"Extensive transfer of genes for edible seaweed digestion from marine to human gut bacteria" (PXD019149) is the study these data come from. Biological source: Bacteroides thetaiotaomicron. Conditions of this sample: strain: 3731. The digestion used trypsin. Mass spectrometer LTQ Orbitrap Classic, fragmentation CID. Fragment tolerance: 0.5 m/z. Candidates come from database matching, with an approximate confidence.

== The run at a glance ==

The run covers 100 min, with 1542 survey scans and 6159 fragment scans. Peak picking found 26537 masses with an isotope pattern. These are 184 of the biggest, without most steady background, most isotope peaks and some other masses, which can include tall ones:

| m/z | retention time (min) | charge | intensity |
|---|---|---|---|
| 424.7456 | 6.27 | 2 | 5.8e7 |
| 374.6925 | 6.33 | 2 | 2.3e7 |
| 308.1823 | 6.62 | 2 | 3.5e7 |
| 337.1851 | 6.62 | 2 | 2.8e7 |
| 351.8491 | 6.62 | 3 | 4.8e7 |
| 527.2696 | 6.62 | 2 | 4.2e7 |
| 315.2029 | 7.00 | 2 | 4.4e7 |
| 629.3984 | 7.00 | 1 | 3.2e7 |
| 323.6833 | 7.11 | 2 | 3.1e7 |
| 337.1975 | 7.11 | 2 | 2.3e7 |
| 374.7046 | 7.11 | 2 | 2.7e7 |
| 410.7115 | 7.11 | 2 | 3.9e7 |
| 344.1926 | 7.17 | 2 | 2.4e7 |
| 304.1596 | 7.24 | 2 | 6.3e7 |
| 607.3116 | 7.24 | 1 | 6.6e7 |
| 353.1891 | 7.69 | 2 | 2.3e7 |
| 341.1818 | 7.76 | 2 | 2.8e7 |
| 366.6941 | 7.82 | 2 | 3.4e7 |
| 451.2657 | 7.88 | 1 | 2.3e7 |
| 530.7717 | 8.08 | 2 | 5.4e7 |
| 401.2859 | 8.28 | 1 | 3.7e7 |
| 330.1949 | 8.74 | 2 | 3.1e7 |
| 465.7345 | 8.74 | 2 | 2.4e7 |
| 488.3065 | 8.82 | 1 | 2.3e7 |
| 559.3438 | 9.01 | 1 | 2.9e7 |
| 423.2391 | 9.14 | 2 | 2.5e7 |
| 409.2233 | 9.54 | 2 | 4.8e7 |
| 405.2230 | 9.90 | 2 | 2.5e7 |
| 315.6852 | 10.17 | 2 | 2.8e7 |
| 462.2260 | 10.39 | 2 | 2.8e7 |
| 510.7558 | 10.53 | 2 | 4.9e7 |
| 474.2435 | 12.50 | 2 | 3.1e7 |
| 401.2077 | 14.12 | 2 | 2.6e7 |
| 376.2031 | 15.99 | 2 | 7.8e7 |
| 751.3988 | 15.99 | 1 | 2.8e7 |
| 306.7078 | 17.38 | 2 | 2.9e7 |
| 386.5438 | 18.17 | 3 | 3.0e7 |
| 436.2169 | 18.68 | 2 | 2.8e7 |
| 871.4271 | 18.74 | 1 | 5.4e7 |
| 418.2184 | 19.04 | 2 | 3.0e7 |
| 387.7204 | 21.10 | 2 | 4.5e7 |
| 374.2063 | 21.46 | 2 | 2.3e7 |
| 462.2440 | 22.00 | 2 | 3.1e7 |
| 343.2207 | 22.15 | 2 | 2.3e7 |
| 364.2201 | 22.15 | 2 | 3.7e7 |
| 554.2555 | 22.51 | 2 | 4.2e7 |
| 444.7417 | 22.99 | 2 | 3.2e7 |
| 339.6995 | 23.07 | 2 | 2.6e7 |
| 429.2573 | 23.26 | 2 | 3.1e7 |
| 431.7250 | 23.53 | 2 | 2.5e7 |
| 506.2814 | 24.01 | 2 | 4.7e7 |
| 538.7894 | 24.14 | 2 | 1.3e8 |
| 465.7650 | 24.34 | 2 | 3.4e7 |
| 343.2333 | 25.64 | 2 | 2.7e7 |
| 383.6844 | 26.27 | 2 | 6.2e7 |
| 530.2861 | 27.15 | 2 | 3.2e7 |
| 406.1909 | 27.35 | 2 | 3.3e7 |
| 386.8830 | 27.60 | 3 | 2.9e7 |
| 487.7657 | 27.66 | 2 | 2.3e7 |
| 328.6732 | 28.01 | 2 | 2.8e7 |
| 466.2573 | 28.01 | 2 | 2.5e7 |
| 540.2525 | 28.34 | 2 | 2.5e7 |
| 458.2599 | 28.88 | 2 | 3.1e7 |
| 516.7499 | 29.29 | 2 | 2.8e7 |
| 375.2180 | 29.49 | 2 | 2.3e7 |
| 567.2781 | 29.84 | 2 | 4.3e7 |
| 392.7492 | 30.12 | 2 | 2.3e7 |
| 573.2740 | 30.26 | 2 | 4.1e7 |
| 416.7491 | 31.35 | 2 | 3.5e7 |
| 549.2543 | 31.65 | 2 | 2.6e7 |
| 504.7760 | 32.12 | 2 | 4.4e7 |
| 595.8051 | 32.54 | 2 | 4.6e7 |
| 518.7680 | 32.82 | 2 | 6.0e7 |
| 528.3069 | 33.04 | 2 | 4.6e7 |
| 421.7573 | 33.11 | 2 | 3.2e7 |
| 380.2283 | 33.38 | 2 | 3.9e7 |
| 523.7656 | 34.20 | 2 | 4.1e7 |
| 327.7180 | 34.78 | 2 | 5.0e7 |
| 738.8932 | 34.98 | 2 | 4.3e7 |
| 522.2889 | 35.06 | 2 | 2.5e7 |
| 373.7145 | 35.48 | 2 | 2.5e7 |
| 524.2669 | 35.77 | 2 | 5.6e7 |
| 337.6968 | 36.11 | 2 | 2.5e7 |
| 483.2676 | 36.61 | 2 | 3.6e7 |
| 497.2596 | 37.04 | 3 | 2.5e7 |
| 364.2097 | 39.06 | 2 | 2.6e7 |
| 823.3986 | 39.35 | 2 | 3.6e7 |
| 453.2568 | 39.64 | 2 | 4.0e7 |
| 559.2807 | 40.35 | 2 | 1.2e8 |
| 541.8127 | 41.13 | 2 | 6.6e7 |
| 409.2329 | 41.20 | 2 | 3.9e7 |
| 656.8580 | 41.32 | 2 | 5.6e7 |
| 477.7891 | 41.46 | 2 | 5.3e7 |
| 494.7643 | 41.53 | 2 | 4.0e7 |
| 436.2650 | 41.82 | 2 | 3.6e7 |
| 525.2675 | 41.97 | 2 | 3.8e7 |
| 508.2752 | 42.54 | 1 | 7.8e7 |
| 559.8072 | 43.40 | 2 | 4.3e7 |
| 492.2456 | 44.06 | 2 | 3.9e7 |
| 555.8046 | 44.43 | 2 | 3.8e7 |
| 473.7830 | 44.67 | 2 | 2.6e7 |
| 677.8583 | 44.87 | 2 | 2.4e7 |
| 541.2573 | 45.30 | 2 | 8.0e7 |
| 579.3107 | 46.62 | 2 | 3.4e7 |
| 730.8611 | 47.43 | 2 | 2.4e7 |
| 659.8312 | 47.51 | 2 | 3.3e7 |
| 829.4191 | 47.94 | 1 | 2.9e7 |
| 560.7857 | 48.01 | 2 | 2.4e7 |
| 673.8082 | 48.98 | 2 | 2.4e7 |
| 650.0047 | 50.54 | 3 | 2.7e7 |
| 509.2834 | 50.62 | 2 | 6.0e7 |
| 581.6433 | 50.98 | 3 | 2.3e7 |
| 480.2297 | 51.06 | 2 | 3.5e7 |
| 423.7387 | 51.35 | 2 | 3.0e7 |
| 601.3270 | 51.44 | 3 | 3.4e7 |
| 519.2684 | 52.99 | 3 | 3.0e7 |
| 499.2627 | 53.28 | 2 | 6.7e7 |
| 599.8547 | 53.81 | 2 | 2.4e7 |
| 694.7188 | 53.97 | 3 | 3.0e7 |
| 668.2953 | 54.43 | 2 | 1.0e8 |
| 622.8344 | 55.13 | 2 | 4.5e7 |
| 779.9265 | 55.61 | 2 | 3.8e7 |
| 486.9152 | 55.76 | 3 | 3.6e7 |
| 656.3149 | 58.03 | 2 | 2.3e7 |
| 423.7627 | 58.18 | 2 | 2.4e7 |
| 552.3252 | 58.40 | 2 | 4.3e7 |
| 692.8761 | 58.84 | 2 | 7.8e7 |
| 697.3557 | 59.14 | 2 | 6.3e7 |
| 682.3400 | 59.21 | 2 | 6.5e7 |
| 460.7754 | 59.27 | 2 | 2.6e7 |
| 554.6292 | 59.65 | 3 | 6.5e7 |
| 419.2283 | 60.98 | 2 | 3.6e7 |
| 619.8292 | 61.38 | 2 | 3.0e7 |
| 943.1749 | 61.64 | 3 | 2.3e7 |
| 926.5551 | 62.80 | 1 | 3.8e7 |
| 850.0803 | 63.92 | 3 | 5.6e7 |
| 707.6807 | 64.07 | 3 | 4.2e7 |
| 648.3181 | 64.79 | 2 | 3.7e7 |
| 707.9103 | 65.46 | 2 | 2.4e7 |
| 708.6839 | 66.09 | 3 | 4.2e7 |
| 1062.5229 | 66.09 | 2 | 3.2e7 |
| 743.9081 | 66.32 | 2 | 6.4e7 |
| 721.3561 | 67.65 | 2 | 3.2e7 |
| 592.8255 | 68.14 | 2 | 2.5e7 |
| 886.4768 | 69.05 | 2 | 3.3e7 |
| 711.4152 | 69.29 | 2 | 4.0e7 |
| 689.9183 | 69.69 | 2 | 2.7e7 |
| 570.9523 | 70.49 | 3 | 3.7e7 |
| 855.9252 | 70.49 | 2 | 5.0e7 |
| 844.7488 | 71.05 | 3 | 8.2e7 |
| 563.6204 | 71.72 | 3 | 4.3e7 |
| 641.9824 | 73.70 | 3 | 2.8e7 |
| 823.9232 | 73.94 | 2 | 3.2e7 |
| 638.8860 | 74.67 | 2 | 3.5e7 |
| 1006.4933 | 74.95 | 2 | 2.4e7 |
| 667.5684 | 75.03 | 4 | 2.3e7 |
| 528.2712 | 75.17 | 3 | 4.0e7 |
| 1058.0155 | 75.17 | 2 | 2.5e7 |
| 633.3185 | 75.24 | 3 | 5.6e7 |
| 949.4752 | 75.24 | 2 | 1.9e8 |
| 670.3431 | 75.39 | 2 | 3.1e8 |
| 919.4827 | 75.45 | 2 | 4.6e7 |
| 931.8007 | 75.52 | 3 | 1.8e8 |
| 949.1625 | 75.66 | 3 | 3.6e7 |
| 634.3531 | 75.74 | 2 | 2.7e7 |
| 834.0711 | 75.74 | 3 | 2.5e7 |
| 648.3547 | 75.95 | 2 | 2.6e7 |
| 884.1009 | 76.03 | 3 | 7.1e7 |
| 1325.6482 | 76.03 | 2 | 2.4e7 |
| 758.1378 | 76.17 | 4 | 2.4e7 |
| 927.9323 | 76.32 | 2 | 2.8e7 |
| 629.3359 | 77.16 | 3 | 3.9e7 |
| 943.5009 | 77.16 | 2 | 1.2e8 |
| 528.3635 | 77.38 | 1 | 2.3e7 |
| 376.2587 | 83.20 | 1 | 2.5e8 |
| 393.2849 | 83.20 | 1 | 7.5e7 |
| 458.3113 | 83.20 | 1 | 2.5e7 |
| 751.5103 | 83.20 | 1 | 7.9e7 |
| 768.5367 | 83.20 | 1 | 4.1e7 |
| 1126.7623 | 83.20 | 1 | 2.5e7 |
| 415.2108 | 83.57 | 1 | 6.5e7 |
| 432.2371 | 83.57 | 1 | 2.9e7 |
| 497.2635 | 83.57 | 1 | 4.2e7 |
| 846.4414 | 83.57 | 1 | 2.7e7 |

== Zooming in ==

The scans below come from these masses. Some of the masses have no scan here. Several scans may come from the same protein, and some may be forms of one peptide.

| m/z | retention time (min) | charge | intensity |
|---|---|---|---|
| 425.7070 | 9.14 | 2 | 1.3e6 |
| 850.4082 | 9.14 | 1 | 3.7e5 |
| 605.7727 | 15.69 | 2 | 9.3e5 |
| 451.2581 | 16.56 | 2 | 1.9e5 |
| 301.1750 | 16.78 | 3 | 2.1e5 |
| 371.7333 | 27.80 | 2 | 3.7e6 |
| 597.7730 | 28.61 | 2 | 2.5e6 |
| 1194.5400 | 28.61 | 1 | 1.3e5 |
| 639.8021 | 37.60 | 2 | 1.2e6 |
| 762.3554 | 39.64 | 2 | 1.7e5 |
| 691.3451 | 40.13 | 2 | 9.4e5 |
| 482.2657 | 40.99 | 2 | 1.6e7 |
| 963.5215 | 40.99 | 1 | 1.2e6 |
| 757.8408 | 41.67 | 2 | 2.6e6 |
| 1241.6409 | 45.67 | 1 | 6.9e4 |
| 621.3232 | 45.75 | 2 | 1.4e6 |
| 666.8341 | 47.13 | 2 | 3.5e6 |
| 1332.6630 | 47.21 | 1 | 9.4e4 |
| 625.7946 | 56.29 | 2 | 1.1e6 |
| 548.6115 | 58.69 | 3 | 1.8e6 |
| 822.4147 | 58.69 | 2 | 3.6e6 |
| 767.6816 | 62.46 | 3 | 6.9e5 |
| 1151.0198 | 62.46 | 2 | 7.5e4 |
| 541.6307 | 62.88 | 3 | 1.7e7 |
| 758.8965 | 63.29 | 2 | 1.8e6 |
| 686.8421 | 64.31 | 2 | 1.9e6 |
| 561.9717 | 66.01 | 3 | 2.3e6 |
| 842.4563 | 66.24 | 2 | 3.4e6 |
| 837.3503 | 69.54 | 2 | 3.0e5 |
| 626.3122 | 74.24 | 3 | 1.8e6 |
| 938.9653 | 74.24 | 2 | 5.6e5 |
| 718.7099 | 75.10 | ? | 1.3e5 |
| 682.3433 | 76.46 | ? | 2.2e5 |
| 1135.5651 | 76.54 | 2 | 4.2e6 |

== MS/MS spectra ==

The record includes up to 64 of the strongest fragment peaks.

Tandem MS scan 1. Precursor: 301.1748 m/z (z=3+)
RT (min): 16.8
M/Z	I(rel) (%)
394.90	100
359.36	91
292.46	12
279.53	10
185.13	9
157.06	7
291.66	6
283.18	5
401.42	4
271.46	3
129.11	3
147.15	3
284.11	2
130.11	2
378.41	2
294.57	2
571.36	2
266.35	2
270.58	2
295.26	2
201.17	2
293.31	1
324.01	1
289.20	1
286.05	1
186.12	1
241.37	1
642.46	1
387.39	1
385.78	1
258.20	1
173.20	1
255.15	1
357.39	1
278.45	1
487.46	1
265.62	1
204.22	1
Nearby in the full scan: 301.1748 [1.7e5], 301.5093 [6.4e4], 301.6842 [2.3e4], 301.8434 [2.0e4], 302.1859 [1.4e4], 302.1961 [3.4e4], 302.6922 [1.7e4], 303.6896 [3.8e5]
Explained peaks:
147.15 → y1 +K
359.36 → y6^2+
394.90 → y7^2+ +A
185.13 → b2 +IA
129.11 → y1-18
157.06 → a2
Peptide: IAADRLDK, probability 99%
From: Uncharacterized protein (DW011_07030, A0A139JRR9)

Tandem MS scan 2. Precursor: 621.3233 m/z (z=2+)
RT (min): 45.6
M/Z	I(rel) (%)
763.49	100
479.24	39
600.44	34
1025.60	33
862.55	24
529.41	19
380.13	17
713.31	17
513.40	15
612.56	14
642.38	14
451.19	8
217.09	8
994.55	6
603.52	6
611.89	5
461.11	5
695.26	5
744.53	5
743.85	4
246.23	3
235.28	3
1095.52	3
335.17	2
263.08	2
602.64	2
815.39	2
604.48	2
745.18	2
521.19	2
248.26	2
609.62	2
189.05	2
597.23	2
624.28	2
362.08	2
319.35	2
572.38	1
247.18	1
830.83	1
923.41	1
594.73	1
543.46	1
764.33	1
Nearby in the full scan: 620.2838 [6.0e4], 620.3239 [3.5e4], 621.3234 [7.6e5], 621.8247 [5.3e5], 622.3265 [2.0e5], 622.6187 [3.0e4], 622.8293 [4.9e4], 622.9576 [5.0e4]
Explained peaks:
529.41 → y5
600.44 → y6 +A
763.49 → y7 +Y
862.55 → y8 +V
1025.60 → y9 +Y
513.40 → y9^2+
217.09 → b2 +SE
380.13 → b3 +Y
479.24 → b4 +V
642.38 → b5 +Y
713.31 → b6 +A
994.55 → b9 +PLA
1095.52 → b10 +T
461.11 → b4-18
624.28 → b5-18
695.26 → b6-18
451.19 → a4
612.56 → parent-18^2+
764.33 → y7 iso1
Peptide: SEYVYAPLATK, probability 99%
From: LptE family protein (BatF92_08590, A0A139JRW4)

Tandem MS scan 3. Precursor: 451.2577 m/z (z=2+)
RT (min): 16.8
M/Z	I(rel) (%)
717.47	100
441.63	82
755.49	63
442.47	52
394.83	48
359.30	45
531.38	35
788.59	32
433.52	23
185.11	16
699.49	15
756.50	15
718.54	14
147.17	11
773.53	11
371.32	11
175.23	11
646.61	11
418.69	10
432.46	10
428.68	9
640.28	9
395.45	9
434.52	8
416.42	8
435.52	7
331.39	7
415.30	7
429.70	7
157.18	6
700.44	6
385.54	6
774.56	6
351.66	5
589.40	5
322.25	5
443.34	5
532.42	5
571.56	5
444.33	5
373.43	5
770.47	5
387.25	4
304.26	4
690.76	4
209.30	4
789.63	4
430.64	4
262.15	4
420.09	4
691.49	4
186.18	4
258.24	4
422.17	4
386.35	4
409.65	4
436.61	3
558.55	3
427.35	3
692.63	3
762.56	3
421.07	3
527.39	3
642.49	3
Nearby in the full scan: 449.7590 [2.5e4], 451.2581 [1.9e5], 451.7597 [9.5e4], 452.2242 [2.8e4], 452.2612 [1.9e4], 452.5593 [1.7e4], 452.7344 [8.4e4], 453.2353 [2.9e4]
The same neutral mass as scan 1, in a different charge state and at about the same time. Shared peaks include that scan's b2, y1, y6^2+ and y7^2+.
Explained peaks:
147.17 → y1 +K
262.15 → y2 +D
531.38 → y4 +RL
646.61 → y5 +D
717.47 → y6 +A
359.30 → y6^2+
788.59 → y7 +A
394.83 → y7^2+
185.11 → b2 +IA
371.32 → b4 +AD
527.39 → b5 +R
640.28 → b6 +L
755.49 → b7 +D
699.49 → y6-18
770.47 → y7-18
157.18 → a2
532.42 → y4 iso1
718.54 → y6 iso1
756.50 → b7 iso1
789.63 → y7 iso1
Peptide: IAADRLDK, probability 99%
From: Uncharacterized protein (DW011_07030, A0A139JRR9)

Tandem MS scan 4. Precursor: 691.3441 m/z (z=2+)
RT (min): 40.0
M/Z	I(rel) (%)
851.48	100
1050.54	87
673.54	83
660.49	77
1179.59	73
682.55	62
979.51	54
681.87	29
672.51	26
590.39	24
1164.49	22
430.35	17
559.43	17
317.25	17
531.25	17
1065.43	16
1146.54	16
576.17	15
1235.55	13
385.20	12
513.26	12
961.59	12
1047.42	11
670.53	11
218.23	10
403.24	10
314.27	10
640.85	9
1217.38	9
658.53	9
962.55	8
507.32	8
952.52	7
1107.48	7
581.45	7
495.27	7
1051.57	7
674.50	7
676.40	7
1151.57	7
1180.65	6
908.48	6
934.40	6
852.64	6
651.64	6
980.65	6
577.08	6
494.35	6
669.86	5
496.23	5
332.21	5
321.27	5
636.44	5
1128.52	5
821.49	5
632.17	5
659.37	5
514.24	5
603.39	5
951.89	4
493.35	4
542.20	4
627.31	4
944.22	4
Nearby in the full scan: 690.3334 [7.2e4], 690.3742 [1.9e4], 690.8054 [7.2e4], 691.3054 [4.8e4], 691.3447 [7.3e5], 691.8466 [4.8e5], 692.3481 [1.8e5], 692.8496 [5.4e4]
Explained peaks:
218.23 → y2 +AK
317.25 → y3 +V
430.35 → y4 +I
559.43 → y5 +E
851.48 → y7 +YE
979.51 → y8 +Q
1050.54 → y9 +A
1179.59 → y10 +E
590.39 → y10^2+
640.85 → y11^2+ +T
332.21 → b3 +TTE
403.24 → b4 +A
531.25 → b5 +Q
952.52 → b8 +YEE
1065.43 → b9 +I
1164.49 → b10 +V
1235.55 → b11 +A
961.59 → y8-18
314.27 → b3-18
385.20 → b4-18
513.26 → b5-18
676.40 → b6-18
934.40 → b8-18
1047.42 → b9-18
1146.54 → b10-18
682.55 → parent-18^2+
852.64 → y7 iso1
962.55 → y8-18 iso1
980.65 → y8 iso1
1051.57 → y9 iso1
1180.65 → y10 iso1
Peptide: TTEAQYEEIVAK, probability 99%
From: Uncharacterized protein (DW011_07030, A0A139JRR9)

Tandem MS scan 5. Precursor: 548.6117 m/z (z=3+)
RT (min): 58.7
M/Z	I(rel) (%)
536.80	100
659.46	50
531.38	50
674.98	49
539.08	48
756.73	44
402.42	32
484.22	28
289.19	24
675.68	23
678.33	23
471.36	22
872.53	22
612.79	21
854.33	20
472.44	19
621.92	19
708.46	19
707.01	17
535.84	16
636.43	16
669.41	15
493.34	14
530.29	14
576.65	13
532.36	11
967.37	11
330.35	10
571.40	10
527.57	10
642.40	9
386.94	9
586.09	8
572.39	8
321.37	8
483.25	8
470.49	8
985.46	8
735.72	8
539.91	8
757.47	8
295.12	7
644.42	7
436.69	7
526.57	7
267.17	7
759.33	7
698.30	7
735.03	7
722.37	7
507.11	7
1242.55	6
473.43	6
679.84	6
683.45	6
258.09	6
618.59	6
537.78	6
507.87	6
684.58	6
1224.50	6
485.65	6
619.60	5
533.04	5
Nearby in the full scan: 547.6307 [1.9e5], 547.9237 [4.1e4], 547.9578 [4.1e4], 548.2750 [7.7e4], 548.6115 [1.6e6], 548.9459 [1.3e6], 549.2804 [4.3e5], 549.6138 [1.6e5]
Explained peaks:
289.19 → y2 +NR
402.42 → y3 +L
531.38 → y4 +E
659.46 → y5 +Q
330.35 → y5^2+
386.94 → y6^2+ +L
636.43 → y10^2+
679.84 → y11^2+ +S
708.46 → y12^2+ +G
759.33 → b7
872.53 → b8 +L
985.46 → b9 +L
493.34 → b9^2+
1242.55 → b11 +QE
621.92 → b11^2+
678.33 → b12^2+ +L
642.40 → y5-17
483.25 → b5-18
612.79 → b11-18^2+
669.41 → b12-18^2+
484.22 → b5-17 or b9-18^2+
532.36 → y4 iso1
Peptide: EVGSQEELLQELNR, probability 99%
From: Arginine repressor (argR, Q8A1A4)

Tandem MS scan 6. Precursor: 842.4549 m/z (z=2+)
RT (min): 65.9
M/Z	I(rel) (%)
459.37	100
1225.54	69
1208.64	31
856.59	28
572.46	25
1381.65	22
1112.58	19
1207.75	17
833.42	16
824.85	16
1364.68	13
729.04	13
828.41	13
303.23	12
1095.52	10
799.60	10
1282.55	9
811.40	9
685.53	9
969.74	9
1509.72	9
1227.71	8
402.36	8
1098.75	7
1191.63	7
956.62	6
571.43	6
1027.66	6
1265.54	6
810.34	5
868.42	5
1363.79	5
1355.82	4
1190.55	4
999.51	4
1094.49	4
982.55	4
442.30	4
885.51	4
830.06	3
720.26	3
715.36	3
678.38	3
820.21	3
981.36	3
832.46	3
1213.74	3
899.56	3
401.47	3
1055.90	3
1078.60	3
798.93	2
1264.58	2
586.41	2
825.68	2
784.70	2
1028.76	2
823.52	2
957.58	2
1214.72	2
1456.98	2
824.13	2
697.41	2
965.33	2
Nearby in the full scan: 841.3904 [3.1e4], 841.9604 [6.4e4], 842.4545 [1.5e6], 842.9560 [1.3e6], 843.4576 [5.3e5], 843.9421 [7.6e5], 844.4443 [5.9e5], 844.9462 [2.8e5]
Explained peaks:
303.23 → y2 +QR
402.36 → y3 +V
459.37 → y4 +G
572.46 → y5 +I
685.53 → y6 +L
799.60 → y7 +N
856.59 → y8 +G
969.74 → y9 +L
1098.75 → y10 +E
1227.71 → y11 +E
1355.82 → y12 +Q
678.38 → y12^2+
729.04 → y13^2+ +T
586.41 → b5
715.36 → b6 +E
828.41 → b7 +L
885.51 → b8 +G
999.51 → b9 +N
1112.58 → b10 +L
1225.54 → b11 +I
1282.55 → b12 +G
1381.65 → b13 +V
1509.72 → b14 +Q
442.30 → y4-17
697.41 → b6-18
810.34 → b7-18
811.40 → b7-17
868.42 → b8-17
982.55 → b9-17
1094.49 → b10-18
1095.52 → b10-17
1207.75 → b11-18
1208.64 → b11-17
1264.58 → b12-18
1363.79 → b13-18
1364.68 → b13-17
833.42 → parent-18^2+
Peptide: NLTQEELGNLIGVQR, probability 99%
From: Helix-turn-helix transcriptional regulator (GAN91_28030, A0A6I0PUP9)

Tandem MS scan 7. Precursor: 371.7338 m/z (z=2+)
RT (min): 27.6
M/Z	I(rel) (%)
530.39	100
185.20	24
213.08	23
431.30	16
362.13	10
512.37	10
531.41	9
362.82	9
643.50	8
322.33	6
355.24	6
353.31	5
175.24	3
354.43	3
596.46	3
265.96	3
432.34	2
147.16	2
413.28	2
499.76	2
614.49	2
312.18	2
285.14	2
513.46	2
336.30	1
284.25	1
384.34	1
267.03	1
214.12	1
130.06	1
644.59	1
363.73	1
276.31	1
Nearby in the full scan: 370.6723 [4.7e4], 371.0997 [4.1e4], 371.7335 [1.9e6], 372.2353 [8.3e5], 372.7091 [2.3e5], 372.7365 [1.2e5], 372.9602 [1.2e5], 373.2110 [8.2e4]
Explained peaks: none
Peptide: no reliable match

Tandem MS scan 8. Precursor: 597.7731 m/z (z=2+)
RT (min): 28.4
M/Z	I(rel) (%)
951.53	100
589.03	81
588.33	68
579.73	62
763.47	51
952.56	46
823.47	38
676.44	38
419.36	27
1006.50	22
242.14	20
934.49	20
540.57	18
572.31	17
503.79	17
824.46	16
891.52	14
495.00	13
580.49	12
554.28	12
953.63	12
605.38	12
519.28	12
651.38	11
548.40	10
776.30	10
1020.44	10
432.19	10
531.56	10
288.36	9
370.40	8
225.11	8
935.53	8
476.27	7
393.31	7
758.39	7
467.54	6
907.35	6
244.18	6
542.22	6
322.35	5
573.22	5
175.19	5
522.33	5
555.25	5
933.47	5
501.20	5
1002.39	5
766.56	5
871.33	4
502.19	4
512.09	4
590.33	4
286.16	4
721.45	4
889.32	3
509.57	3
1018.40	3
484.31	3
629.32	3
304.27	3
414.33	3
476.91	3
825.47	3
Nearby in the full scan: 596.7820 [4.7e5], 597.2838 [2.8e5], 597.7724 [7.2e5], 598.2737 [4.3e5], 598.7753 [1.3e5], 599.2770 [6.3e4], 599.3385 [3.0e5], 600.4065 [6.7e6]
Explained peaks:
175.19 → y1 +R
288.36 → y2 +L
419.36 → y3 +M
548.40 → y4 +E
605.38 → y5 +G
676.44 → y6 +A
763.47 → y7 +S
891.52 → y8 +Q
1006.50 → y9 +D
503.79 → y9^2+
554.28 → y10^2+ +T
304.27 → b3 +STD
432.19 → b4 +Q
519.28 → b5 +S
590.33 → b6 +A
776.30 → b8 +GE
907.35 → b9 +M
1020.44 → b10 +L
495.00 → y9-18^2+
286.16 → b3-18
414.33 → b4-18
501.20 → b5-18
572.31 → b6-18
629.32 → b7-18
758.39 → b8-18
889.32 → b9-18
589.03 → parent-18^2+
Peptide: STDQSAGEMLR, probability 99%
From: Arginine repressor (argR, Q8A1A4)

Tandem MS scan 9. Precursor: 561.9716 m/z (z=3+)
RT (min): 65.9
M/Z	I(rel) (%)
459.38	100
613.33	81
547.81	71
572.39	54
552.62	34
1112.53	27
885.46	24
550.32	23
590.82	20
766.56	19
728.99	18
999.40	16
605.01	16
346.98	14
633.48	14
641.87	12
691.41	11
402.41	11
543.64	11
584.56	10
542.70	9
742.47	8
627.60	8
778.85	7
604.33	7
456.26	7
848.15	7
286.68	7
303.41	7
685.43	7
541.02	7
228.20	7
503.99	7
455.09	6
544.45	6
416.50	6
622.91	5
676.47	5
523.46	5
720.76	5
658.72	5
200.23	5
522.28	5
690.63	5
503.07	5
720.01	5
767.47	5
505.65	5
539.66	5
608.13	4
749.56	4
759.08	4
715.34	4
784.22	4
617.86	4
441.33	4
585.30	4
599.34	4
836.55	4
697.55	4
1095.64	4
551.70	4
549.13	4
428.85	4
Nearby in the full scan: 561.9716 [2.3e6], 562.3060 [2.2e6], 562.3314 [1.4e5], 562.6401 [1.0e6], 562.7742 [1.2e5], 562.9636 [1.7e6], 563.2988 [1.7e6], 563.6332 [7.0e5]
Same neutral mass as scan 6, in a different charge state and at about the same time. Recurring here: that scan's b8, b9, b10, y3, y4, y5, y6 and y13^2+.
Explained peaks:
402.41 → y3 +VQR
459.38 → y4 +G
572.39 → y5 +I
685.43 → y6 +L
428.85 → y8^2+ +GN
728.99 → y13^2+
228.20 → b2 +NL
715.34 → b6
885.46 → b8 +LG
999.40 → b9 +N
1112.53 → b10 +L
613.33 → b11^2+ +I
641.87 → b12^2+ +G
691.41 → b13^2+ +V
441.33 → y4-18
547.81 → b10-18^2+
200.23 → a2
Peptide: NLTQEELGNLIGVQR, probability 99%
From: Helix-turn-helix transcriptional regulator (GAN91_28030, A0A6I0PUP9)

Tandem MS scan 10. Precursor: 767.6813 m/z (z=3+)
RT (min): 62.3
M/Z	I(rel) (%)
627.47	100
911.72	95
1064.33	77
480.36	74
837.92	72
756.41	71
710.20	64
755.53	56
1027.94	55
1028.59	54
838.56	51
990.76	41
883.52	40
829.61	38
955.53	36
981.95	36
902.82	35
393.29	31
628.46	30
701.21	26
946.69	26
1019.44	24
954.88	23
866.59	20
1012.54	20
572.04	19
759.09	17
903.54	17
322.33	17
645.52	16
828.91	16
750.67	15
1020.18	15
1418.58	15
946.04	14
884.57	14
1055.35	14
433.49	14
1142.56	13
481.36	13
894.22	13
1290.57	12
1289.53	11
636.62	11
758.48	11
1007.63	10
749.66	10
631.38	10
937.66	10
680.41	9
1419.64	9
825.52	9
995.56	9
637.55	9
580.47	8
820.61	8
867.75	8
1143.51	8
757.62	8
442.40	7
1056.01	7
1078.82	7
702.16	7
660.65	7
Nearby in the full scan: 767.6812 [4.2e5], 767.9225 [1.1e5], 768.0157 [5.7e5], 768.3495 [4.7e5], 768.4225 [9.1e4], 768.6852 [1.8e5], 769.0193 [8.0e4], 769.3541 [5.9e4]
Explained peaks:
322.33 → y2 +FR
393.29 → y3 +A
480.36 → y4 +S
627.47 → y5 +F
755.53 → y6 +Q
883.52 → y7 +Q
442.40 → y7^2+
1012.54 → y8 +E
580.47 → y9^2+ +F
1027.94 → y17^2+
1142.56 → b10
1289.53 → b11 +F
645.52 → b11^2+
1418.58 → b12 +E
710.20 → b12^2+
837.92 → b14^2+ +QQ
911.72 → b15^2+ +F
954.88 → b16^2+ +S
990.76 → b17^2+ +A
1064.33 → b18^2+ +F
866.59 → y7-17
995.56 → y8-17
828.91 → b14-18^2+
946.04 → b16-18^2+
481.36 → y4 iso1
628.46 → y5 iso1
867.75 → y7-17 iso1
884.57 → y7 iso1
1143.51 → b10 iso1
1419.64 → b12 iso1
Peptide: FVNNTNHAEDFEQQFSAFR, probability 99%
From: LptE family protein (BatF92_08590, A0A139JRW4)

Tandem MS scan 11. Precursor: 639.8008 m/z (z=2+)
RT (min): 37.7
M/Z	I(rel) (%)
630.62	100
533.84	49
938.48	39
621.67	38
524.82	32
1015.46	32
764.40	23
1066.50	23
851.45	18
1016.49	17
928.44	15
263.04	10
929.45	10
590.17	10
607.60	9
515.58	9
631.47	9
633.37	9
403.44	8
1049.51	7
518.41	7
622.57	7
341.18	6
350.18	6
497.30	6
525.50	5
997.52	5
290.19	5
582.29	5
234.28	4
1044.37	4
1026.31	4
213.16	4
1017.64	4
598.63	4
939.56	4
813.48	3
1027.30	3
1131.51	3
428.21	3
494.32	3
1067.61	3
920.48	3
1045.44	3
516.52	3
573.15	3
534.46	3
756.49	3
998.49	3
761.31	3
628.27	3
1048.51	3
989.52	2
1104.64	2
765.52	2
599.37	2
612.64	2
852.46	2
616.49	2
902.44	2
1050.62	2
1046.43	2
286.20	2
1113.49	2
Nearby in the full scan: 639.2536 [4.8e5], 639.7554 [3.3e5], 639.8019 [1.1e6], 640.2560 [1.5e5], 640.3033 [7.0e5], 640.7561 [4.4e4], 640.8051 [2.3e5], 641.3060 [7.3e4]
Explained peaks:
290.19 → y2 +DR
403.44 → y3 +L
518.41 → y4 +D
633.37 → y5 +D
764.40 → y6 +M
851.45 → y7 +S
938.48 → y8 +S
1066.50 → y9 +Q
533.84 → y9^2+
590.17 → y10^2+ +I
213.16 → b2 +VI
989.52 → b9
1104.64 → b10 +D
920.48 → y8-18
1048.51 → y9-18
1049.51 → y9-17
524.82 → y9-18^2+
497.30 → b5-18
630.62 → parent-18^2+
765.52 → y6 iso1
852.46 → y7 iso1
939.56 → y8 iso1
1050.62 → y9-17 iso1
1067.61 → y9 iso1
Peptide: VIQSSMDDLDR, probability 99%
From: Uncharacterized protein (ERS852511_03999, A0A174SZ89)

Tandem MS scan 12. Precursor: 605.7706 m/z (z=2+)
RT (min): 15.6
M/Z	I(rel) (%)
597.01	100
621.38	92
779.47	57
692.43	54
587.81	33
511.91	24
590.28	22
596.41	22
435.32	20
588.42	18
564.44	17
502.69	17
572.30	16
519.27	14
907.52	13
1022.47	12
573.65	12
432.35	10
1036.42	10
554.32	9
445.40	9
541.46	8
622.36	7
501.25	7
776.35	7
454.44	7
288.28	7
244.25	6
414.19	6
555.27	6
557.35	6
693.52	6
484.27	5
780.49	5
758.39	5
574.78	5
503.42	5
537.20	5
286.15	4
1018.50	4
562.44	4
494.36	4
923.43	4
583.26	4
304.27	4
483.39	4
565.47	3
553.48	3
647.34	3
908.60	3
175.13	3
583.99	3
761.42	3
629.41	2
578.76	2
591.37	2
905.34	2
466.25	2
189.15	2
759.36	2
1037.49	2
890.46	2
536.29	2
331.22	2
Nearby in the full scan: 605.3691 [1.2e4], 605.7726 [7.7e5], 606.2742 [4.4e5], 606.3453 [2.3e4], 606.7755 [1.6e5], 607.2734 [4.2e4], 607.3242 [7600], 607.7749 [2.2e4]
Against scan 8, this peptide measures about 15.99 Da heavier. The peaks in common include that scan's b3, b4, b5, b6, b8, y1 and y2. Moved by the same mass: scan 8's b9 to 923.43, b10 to 1036.42, y3 to 435.32, y4 to 564.44, y5 to 621.38.
Explained peaks:
175.13 → y1 +R
288.28 → y2 +L
435.32 → y3 +M[+15.9949]
564.44 → y4 +E
621.38 → y5 +G
692.43 → y6 +A
779.47 → y7 +S
907.52 → y8 +Q
1022.47 → y9 +D
511.91 → y9^2+
189.15 → b2 +ST
304.27 → b3 +D
432.35 → b4 +Q
519.27 → b5 +S
590.28 → b6 +A
647.34 → b7 +G
776.35 → b8 +E
923.43 → b9 +M[+15.9949]
1036.42 → b10 +L
761.42 → y7-18
890.46 → y8-17
445.40 → y8-18^2+
286.15 → b3-18
414.19 → b4-18
501.25 → b5-18
572.30 → b6-18
629.41 → b7-18
758.39 → b8-18
905.34 → b9-18
1018.50 → b10-18
597.01 → parent-18^2+
565.47 → y4 iso1
591.37 → b6 iso1
622.36 → y5 iso1
693.52 → y6 iso1
780.49 → y7 iso1
908.60 → y8 iso1
1037.49 → b10 iso1
Peptide: STDQSAGEM[+15.9949]LR, probability 99%
From: Arginine repressor (argR, Q8A1A4)

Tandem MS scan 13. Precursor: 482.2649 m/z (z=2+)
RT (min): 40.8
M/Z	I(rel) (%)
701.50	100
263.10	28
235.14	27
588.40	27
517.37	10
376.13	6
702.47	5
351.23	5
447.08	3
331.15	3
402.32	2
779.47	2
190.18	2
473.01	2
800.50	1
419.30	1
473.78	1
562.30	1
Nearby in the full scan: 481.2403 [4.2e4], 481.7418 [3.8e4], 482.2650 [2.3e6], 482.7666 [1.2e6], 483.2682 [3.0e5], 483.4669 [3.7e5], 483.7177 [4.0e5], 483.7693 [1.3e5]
Explained peaks:
402.32 → y3 +NLR
517.37 → y4 +D
588.40 → y5 +A
701.50 → y6 +I
351.23 → y6^2+
263.10 → b2 +YV
376.13 → b3 +I
447.08 → b4 +A
562.30 → b5 +D
235.14 → a2
702.47 → y6 iso1
Peptide: YVIADNLR, probability 99%
From: Outer membrane beta-barrel protein (DW011_20755, A0A173UHZ4)

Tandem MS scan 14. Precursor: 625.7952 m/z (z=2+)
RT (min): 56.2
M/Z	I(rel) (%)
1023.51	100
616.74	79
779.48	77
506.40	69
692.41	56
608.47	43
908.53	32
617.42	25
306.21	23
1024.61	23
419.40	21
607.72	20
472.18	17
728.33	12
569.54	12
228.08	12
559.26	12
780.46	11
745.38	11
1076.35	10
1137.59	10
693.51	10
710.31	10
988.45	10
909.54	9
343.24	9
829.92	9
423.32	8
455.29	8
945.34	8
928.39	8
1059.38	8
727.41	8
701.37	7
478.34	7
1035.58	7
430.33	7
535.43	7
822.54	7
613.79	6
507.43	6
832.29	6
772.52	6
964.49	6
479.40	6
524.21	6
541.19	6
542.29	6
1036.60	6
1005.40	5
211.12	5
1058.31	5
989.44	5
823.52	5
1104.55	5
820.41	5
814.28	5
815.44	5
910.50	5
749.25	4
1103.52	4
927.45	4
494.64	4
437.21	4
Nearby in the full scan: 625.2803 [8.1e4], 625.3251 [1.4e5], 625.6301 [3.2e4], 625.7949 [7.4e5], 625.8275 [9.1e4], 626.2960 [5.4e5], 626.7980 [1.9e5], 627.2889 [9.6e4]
Explained peaks:
306.21 → y2 +MR
419.40 → y3 +L
506.40 → y4 +S
692.41 → y5 +W
779.48 → y6 +S
908.53 → y7 +E
1023.51 → y8 +D
1137.59 → y9 +N
569.54 → y9^2+
228.08 → b2 +LN
343.24 → b3 +D
472.18 → b4 +E
559.26 → b5 +S
745.38 → b6 +W
832.29 → b7 +S
945.34 → b8 +L
211.12 → b2-17
541.19 → b5-18
727.41 → b6-18
728.33 → b6-17
815.44 → b7-17
927.45 → b8-18
928.39 → b8-17
616.74 → parent-18^2+
507.43 → y4 iso1
693.51 → y5 iso1
780.46 → y6 iso1
909.54 → y7 iso1
1024.61 → y8 iso1
Peptide: LNDESWSLMR, probability 99%
From: Uncharacterized protein (DW011_07030, A0A139JRR9)

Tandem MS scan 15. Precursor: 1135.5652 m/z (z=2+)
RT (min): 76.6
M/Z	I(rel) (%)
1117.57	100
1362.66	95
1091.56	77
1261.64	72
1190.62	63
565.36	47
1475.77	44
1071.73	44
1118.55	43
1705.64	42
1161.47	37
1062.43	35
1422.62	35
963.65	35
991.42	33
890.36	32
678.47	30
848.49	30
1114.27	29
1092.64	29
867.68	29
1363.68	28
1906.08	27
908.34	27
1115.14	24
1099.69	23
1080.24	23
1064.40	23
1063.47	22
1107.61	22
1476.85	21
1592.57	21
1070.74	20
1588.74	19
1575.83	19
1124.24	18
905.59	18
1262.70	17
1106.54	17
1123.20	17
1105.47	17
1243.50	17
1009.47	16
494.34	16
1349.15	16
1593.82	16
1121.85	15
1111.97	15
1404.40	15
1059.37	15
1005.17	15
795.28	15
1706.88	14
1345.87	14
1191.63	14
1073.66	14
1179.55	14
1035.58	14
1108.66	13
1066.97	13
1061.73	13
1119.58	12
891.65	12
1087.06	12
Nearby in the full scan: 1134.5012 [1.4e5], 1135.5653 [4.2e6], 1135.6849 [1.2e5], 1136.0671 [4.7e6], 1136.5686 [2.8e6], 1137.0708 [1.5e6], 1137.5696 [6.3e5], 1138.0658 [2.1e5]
Explained peaks:
494.34 → y4
565.36 → y5 +A
678.47 → y6 +I
848.49 → y8 +GL
963.65 → y9 +D
1091.56 → y10 +Q
1190.62 → y11 +V
1261.64 → y12 +A
1362.66 → y13 +T
1475.77 → y14 +L
1588.74 → y15 +L
795.28 → b7
908.34 → b8 +L
1009.47 → b9 +T
1179.55 → b11 +AV
1422.62 → b13 +QD
1705.64 → b16 +GLI
1906.08 → b18 +AE
890.36 → b8-18
991.42 → b9-18
1062.43 → b10-18
1161.47 → b11-18
1575.83 → b15-17
1092.64 → y10 iso1
1191.63 → y11 iso1
1262.70 → y12 iso1
1363.68 → y13 iso1
1476.85 → y14 iso1
Peptide: TYDSSQLLTAVQDGLIAEMSK, probability 99%
From: LptE family protein (BatF92_08590, A0A139JRW4)

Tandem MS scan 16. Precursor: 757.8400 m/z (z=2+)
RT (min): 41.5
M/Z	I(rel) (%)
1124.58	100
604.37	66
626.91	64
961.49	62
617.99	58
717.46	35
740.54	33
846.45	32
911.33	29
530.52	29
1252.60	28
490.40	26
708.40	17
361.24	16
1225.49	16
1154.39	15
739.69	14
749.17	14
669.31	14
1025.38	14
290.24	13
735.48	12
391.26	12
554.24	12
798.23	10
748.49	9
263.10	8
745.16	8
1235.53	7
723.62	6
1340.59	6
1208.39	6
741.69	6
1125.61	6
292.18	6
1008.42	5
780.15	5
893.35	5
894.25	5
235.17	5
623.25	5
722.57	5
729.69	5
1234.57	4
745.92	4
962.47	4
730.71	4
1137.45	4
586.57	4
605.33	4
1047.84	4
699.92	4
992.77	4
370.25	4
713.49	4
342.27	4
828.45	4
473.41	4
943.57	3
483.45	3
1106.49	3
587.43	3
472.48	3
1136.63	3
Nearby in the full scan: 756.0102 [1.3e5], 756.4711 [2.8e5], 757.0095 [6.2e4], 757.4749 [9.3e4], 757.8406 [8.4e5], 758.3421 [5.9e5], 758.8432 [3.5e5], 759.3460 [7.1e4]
Explained peaks:
290.24 → y2 +DR
361.24 → y3 +A
490.40 → y4 +E
604.37 → y5 +N
717.46 → y6 +L
846.45 → y7 +E
961.49 → y8 +D
1124.58 → y9 +Y
1252.60 → y10 +Q
626.91 → y10^2+
708.40 → y11^2+ +Y
263.10 → b2 +VY
391.26 → b3 +Q
554.24 → b4 +Y
669.31 → b5 +D
911.33 → b7 +EL
1025.38 → b8 +N
1225.49 → b10 +EA
1340.59 → b11 +D
828.45 → y7-18
943.57 → y8-18
1106.49 → y9-18
1234.57 → y10-18
1235.53 → y10-17
617.99 → y10-18^2+
1008.42 → b8-17
1136.63 → b9-18
1137.45 → b9-17
235.17 → a2
749.17 → parent-18^2+
605.33 → y5 iso1
962.47 → y8 iso1
1125.61 → y9 iso1
Peptide: VYQYDELNEADR, probability 99%
From: Cytidine deaminase (cdd, A0AA46UG86)

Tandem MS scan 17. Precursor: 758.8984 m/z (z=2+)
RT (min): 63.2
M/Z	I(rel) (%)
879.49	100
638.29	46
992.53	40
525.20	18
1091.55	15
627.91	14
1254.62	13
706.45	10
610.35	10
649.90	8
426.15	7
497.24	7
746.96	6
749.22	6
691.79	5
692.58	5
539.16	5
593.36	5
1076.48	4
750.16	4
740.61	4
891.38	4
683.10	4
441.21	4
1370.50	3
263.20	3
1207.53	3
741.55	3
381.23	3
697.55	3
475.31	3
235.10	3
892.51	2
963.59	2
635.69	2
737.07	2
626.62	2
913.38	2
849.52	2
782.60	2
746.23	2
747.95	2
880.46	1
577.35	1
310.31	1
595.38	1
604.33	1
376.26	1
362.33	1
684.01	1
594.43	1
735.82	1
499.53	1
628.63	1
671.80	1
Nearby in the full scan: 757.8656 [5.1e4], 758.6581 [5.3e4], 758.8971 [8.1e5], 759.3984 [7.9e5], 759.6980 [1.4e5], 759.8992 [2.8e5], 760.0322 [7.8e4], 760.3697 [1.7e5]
Explained peaks:
441.21 → y3 +MYK
879.49 → y7
992.53 → y8 +L
1091.55 → y9 +V
1254.62 → y10 +Y
627.91 → y10^2+
263.20 → b2 +YV
426.15 → b3 +Y
525.20 → b4 +V
638.29 → b5 +L
963.59 → b8 +PNN
1076.48 → b9 +I
1207.53 → b10 +M
1370.50 → b11 +Y
235.10 → a2
497.24 → a4
610.35 → a5
880.46 → y7 iso1
Peptide: YVYVLPNNIMYK, probability 99%
From: Arginine repressor (argR, Q8A1A4)

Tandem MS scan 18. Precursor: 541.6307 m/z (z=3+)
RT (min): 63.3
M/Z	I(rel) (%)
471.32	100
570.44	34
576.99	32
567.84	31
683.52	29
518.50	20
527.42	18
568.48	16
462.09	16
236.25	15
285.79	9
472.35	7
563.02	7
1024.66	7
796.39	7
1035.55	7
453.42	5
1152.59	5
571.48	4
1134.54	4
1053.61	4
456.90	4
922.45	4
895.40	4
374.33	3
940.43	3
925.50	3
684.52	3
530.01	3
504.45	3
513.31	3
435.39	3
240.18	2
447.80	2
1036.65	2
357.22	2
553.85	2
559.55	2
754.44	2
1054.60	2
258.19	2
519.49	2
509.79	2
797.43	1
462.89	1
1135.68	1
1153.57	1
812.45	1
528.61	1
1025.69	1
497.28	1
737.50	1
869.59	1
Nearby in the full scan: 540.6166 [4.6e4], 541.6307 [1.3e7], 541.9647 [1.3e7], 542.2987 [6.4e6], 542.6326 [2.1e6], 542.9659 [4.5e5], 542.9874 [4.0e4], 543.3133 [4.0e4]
Explained peaks: none
Peptide: unknown

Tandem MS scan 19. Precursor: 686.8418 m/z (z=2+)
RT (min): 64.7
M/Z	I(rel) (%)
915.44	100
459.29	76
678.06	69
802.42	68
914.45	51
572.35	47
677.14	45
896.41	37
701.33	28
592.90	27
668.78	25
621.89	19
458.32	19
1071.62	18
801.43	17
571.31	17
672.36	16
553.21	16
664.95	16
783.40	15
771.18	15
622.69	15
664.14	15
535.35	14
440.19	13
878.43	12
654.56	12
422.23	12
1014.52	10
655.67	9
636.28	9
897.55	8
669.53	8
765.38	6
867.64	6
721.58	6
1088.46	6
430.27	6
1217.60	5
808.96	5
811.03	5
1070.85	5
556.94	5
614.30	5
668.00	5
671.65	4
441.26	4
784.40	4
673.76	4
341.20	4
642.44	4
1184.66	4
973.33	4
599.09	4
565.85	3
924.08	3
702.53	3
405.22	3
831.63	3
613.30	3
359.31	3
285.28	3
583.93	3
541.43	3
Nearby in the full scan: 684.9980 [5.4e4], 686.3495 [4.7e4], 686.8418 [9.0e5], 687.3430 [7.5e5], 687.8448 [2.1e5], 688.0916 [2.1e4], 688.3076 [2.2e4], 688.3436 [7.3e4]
Explained peaks: none
Peptide: no peptide assigned

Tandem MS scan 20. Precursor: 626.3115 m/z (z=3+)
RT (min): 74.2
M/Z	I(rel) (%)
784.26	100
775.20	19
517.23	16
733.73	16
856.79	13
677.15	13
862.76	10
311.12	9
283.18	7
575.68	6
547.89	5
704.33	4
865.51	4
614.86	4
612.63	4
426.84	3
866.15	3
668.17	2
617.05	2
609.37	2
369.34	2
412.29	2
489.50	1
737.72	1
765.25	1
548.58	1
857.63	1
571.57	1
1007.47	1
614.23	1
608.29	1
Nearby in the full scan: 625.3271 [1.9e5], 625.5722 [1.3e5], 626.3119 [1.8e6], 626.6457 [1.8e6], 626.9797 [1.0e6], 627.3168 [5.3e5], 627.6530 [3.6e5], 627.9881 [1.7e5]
Explained peaks:
426.84 → y7^2+
547.89 → y9^2+ +IE
612.63 → y10^2+ +E
677.15 → y11^2+ +E
733.73 → y12^2+ +L
784.26 → y13^2+ +T
865.51 → y14^2+ +Y
311.12 → b2 +FY
775.20 → y13-18^2+
517.23 → y13-18^3+
283.18 → a2
Peptide: FYTLEEIEDKYIGEK, probability 99%
From: Helix-turn-helix transcriptional regulator (GAN91_28030, A0A6I0PUP9)

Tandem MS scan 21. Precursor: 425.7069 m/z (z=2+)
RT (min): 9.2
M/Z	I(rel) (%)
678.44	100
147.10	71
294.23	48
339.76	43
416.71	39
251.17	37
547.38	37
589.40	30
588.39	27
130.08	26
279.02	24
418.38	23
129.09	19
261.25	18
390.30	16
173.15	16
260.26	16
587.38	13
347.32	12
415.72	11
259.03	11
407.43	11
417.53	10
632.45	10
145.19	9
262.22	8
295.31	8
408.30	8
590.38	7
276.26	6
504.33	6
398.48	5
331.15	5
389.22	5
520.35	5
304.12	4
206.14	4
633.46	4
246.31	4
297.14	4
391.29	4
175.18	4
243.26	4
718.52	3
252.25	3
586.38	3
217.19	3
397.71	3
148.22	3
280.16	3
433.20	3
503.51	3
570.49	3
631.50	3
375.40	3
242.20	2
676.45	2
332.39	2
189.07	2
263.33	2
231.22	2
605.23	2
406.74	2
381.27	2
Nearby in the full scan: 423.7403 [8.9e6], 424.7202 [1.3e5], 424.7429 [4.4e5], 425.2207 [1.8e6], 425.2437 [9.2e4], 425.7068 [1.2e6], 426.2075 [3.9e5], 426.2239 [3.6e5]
Explained peaks:
175.18 → y1 +R
246.31 → y2 +A
347.32 → y3 +T
418.38 → y4 +A
547.38 → y5 +E
678.44 → y6 +M
339.76 → y6^2+
173.15 → b2 +TA
433.20 → b4 +ME
504.33 → b5 +A
676.45 → b7 +TA
587.38 → b6-18
145.19 → a2
276.26 → a3
416.71 → parent-18^2+
Peptide: TAMEATAR, probability 99%
From: Cytidine deaminase (cdd, A0AA46UG86)

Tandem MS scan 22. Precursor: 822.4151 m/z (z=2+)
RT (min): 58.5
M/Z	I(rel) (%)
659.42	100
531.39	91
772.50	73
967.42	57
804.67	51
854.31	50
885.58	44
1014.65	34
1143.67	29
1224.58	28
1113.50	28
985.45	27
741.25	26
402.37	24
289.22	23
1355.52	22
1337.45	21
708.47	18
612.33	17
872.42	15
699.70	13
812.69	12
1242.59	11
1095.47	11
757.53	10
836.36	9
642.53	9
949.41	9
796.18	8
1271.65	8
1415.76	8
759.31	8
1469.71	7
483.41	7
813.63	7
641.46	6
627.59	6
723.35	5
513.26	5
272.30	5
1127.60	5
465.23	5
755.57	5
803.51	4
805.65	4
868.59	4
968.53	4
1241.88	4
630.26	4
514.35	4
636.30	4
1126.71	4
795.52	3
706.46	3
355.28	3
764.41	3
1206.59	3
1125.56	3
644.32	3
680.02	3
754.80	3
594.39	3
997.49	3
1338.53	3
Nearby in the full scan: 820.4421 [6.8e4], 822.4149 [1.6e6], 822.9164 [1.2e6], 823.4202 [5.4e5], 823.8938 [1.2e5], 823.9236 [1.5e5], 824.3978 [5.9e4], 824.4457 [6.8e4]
The same neutral mass as scan 5, at another charge and at about the same time. Shared peaks include that scan's b11, y2, y3, y4, y5, y10^2+, y11^2+ and y12^2+.
Explained peaks:
289.22 → y2 +NR
402.37 → y3 +L
531.39 → y4 +E
659.42 → y5 +Q
772.50 → y6 +L
885.58 → y7 +L
1014.65 → y8 +E
1143.67 → y9 +E
1271.65 → y10 +Q
636.30 → y10^2+
680.02 → y11^2+ +S
1415.76 → y12 +G
708.47 → y12^2+
630.26 → b6
759.31 → b7 +E
872.42 → b8 +L
985.45 → b9 +L
1113.50 → b10 +Q
1242.59 → b11 +E
1469.71 → b13 +LN
272.30 → y2-17
513.26 → y4-18
641.46 → y5-18
755.57 → y6-17
868.59 → y7-17
997.49 → y8-17
1125.56 → y9-18
1126.71 → y9-17
355.28 → b4-18
483.41 → b5-18
612.33 → b6-18
1224.58 → b11-18
Peptide: EVGSQEELLQELNR, probability 99%
From: Arginine repressor (argR, Q8A1A4)

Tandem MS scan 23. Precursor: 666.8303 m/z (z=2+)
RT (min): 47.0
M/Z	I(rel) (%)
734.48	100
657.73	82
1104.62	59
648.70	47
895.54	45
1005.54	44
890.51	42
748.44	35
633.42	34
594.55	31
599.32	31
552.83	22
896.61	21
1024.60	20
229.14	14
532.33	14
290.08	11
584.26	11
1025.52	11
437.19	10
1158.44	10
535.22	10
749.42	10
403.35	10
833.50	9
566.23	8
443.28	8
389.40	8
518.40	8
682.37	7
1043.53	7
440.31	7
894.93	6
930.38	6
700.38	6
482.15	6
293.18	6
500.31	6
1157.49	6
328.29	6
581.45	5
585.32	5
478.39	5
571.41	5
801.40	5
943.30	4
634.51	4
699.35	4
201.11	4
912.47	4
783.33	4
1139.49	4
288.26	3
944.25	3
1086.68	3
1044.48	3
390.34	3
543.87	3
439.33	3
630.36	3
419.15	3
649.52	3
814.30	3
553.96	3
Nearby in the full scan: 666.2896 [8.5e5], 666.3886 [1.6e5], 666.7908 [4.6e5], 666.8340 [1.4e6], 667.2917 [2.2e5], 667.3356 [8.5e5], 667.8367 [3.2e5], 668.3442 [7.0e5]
Explained peaks:
290.08 → y2 +DR
403.35 → y3 +L
532.33 → y4 +E
633.42 → y5 +T
734.48 → y6 +T
833.50 → y7 +V
890.51 → y8 +G
1005.54 → y9 +D
1104.62 → y10 +V
552.83 → y10^2+
229.14 → b2 +VE
328.29 → b3 +V
443.28 → b4 +D
500.31 → b5 +G
599.32 → b6 +V
700.38 → b7 +T
801.40 → b8 +T
930.38 → b9 +E
1043.53 → b10 +L
1086.68 → y10-18
581.45 → b6-18
682.37 → b7-18
912.47 → b9-18
201.11 → a2
657.73 → parent-18^2+
634.51 → y5 iso1
1044.48 → b10 iso1
Peptide: VEVDGVTTELDR, probability 90%
From: Outer membrane beta-barrel protein (DW011_20755, A0A173UHZ4)

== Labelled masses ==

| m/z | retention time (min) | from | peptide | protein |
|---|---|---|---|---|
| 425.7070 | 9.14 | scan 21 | TAMEATAR | cdd |
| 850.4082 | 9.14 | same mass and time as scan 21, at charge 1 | TAMEATAR | cdd |
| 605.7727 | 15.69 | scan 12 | STDQSAGEM[+15.9949]LR | argR |
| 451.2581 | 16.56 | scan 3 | IAADRLDK | Uncharacterized protein (A0A139JRR9) |
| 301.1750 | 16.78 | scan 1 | IAADRLDK | Uncharacterized protein (A0A139JRR9) |
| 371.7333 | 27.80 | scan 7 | no label | - |
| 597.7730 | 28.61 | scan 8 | STDQSAGEMLR | argR |
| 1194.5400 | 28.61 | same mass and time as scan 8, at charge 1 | STDQSAGEMLR | argR |
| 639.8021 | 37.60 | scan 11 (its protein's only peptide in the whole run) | VIQSSMDDLDR | Uncharacterized protein (A0A174SZ89) (rests on one peptide) |
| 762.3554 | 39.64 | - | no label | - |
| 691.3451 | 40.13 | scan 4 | TTEAQYEEIVAK | Uncharacterized protein (A0A139JRR9) |
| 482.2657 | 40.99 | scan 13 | YVIADNLR | Outer membrane beta-barrel protein (A0A173UHZ4) |
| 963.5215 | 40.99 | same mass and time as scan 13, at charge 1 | YVIADNLR | Outer membrane beta-barrel protein (A0A173UHZ4) |
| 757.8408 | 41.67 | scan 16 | VYQYDELNEADR | cdd |
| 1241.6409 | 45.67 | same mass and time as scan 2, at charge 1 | SEYVYAPLATK | LptE family protein (A0A139JRW4) |
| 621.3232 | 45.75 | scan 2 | SEYVYAPLATK | LptE family protein (A0A139JRW4) |
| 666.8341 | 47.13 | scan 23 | VEVDGVTTELDR | Outer membrane beta-barrel protein (A0A173UHZ4) |
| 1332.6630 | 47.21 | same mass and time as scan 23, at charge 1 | VEVDGVTTELDR | Outer membrane beta-barrel protein (A0A173UHZ4) |
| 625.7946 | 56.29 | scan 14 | LNDESWSLMR | Uncharacterized protein (A0A139JRR9) |
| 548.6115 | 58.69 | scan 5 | EVGSQEELLQELNR | argR |
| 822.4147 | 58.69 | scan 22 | EVGSQEELLQELNR | argR |
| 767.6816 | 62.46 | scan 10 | FVNNTNHAEDFEQQFSAFR | LptE family protein (A0A139JRW4) |
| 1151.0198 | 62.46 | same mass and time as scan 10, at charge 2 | FVNNTNHAEDFEQQFSAFR | LptE family protein (A0A139JRW4) |
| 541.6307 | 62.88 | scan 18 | no label | - |
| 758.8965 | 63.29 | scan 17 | YVYVLPNNIMYK | argR |
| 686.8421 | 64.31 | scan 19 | no label | - |
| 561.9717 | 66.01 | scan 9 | NLTQEELGNLIGVQR | Helix-turn-helix transcriptional regulator (A0A6I0PUP9) |
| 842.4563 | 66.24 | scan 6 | NLTQEELGNLIGVQR | Helix-turn-helix transcriptional regulator (A0A6I0PUP9) |
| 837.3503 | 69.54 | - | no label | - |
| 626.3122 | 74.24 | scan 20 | FYTLEEIEDKYIGEK | Helix-turn-helix transcriptional regulator (A0A6I0PUP9) |
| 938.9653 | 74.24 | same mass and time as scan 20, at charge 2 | FYTLEEIEDKYIGEK | Helix-turn-helix transcriptional regulator (A0A6I0PUP9) |
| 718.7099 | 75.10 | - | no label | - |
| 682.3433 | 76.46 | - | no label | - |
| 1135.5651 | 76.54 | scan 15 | TYDSSQLLTAVQDGLIAEMSK | LptE family protein (A0A139JRW4) |

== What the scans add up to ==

- Scans 1, 3, 4 and 14: 3 peptides of Uncharacterized protein (DW011_07030, A0A139JRR9). These scans cover residues 69-78, 85-96 and 102-109 of its 155 residues.
- Scans 2, 10 and 15: 3 peptides of LptE family protein (BatF92_08590, A0A139JRW4). These scans cover residues 51-61 and 122-161 of its 175 residues.
- Scans 5, 8, 12, 17 and 22: 3 peptides of Arginine repressor (argR, Q8A1A4). These scans cover residues 19-32, 61-72 and 74-84 of its 157 residues.
- Scans 6, 9 and 20: 2 peptides of Helix-turn-helix transcriptional regulator (GAN91_28030, A0A6I0PUP9). These scans cover residues 6-20 and 49-63 of its 104 residues.
- Scans 13 and 23: 2 peptides of Outer membrane beta-barrel protein (DW011_20755, A0A173UHZ4). These scans cover residues 49-56 and 112-123 of its 171 residues.
- Scans 16 and 21: 2 peptides of Cytidine deaminase (cdd, A0AA46UG86). These scans cover residues 12-23 and 28-35 of its 160 residues.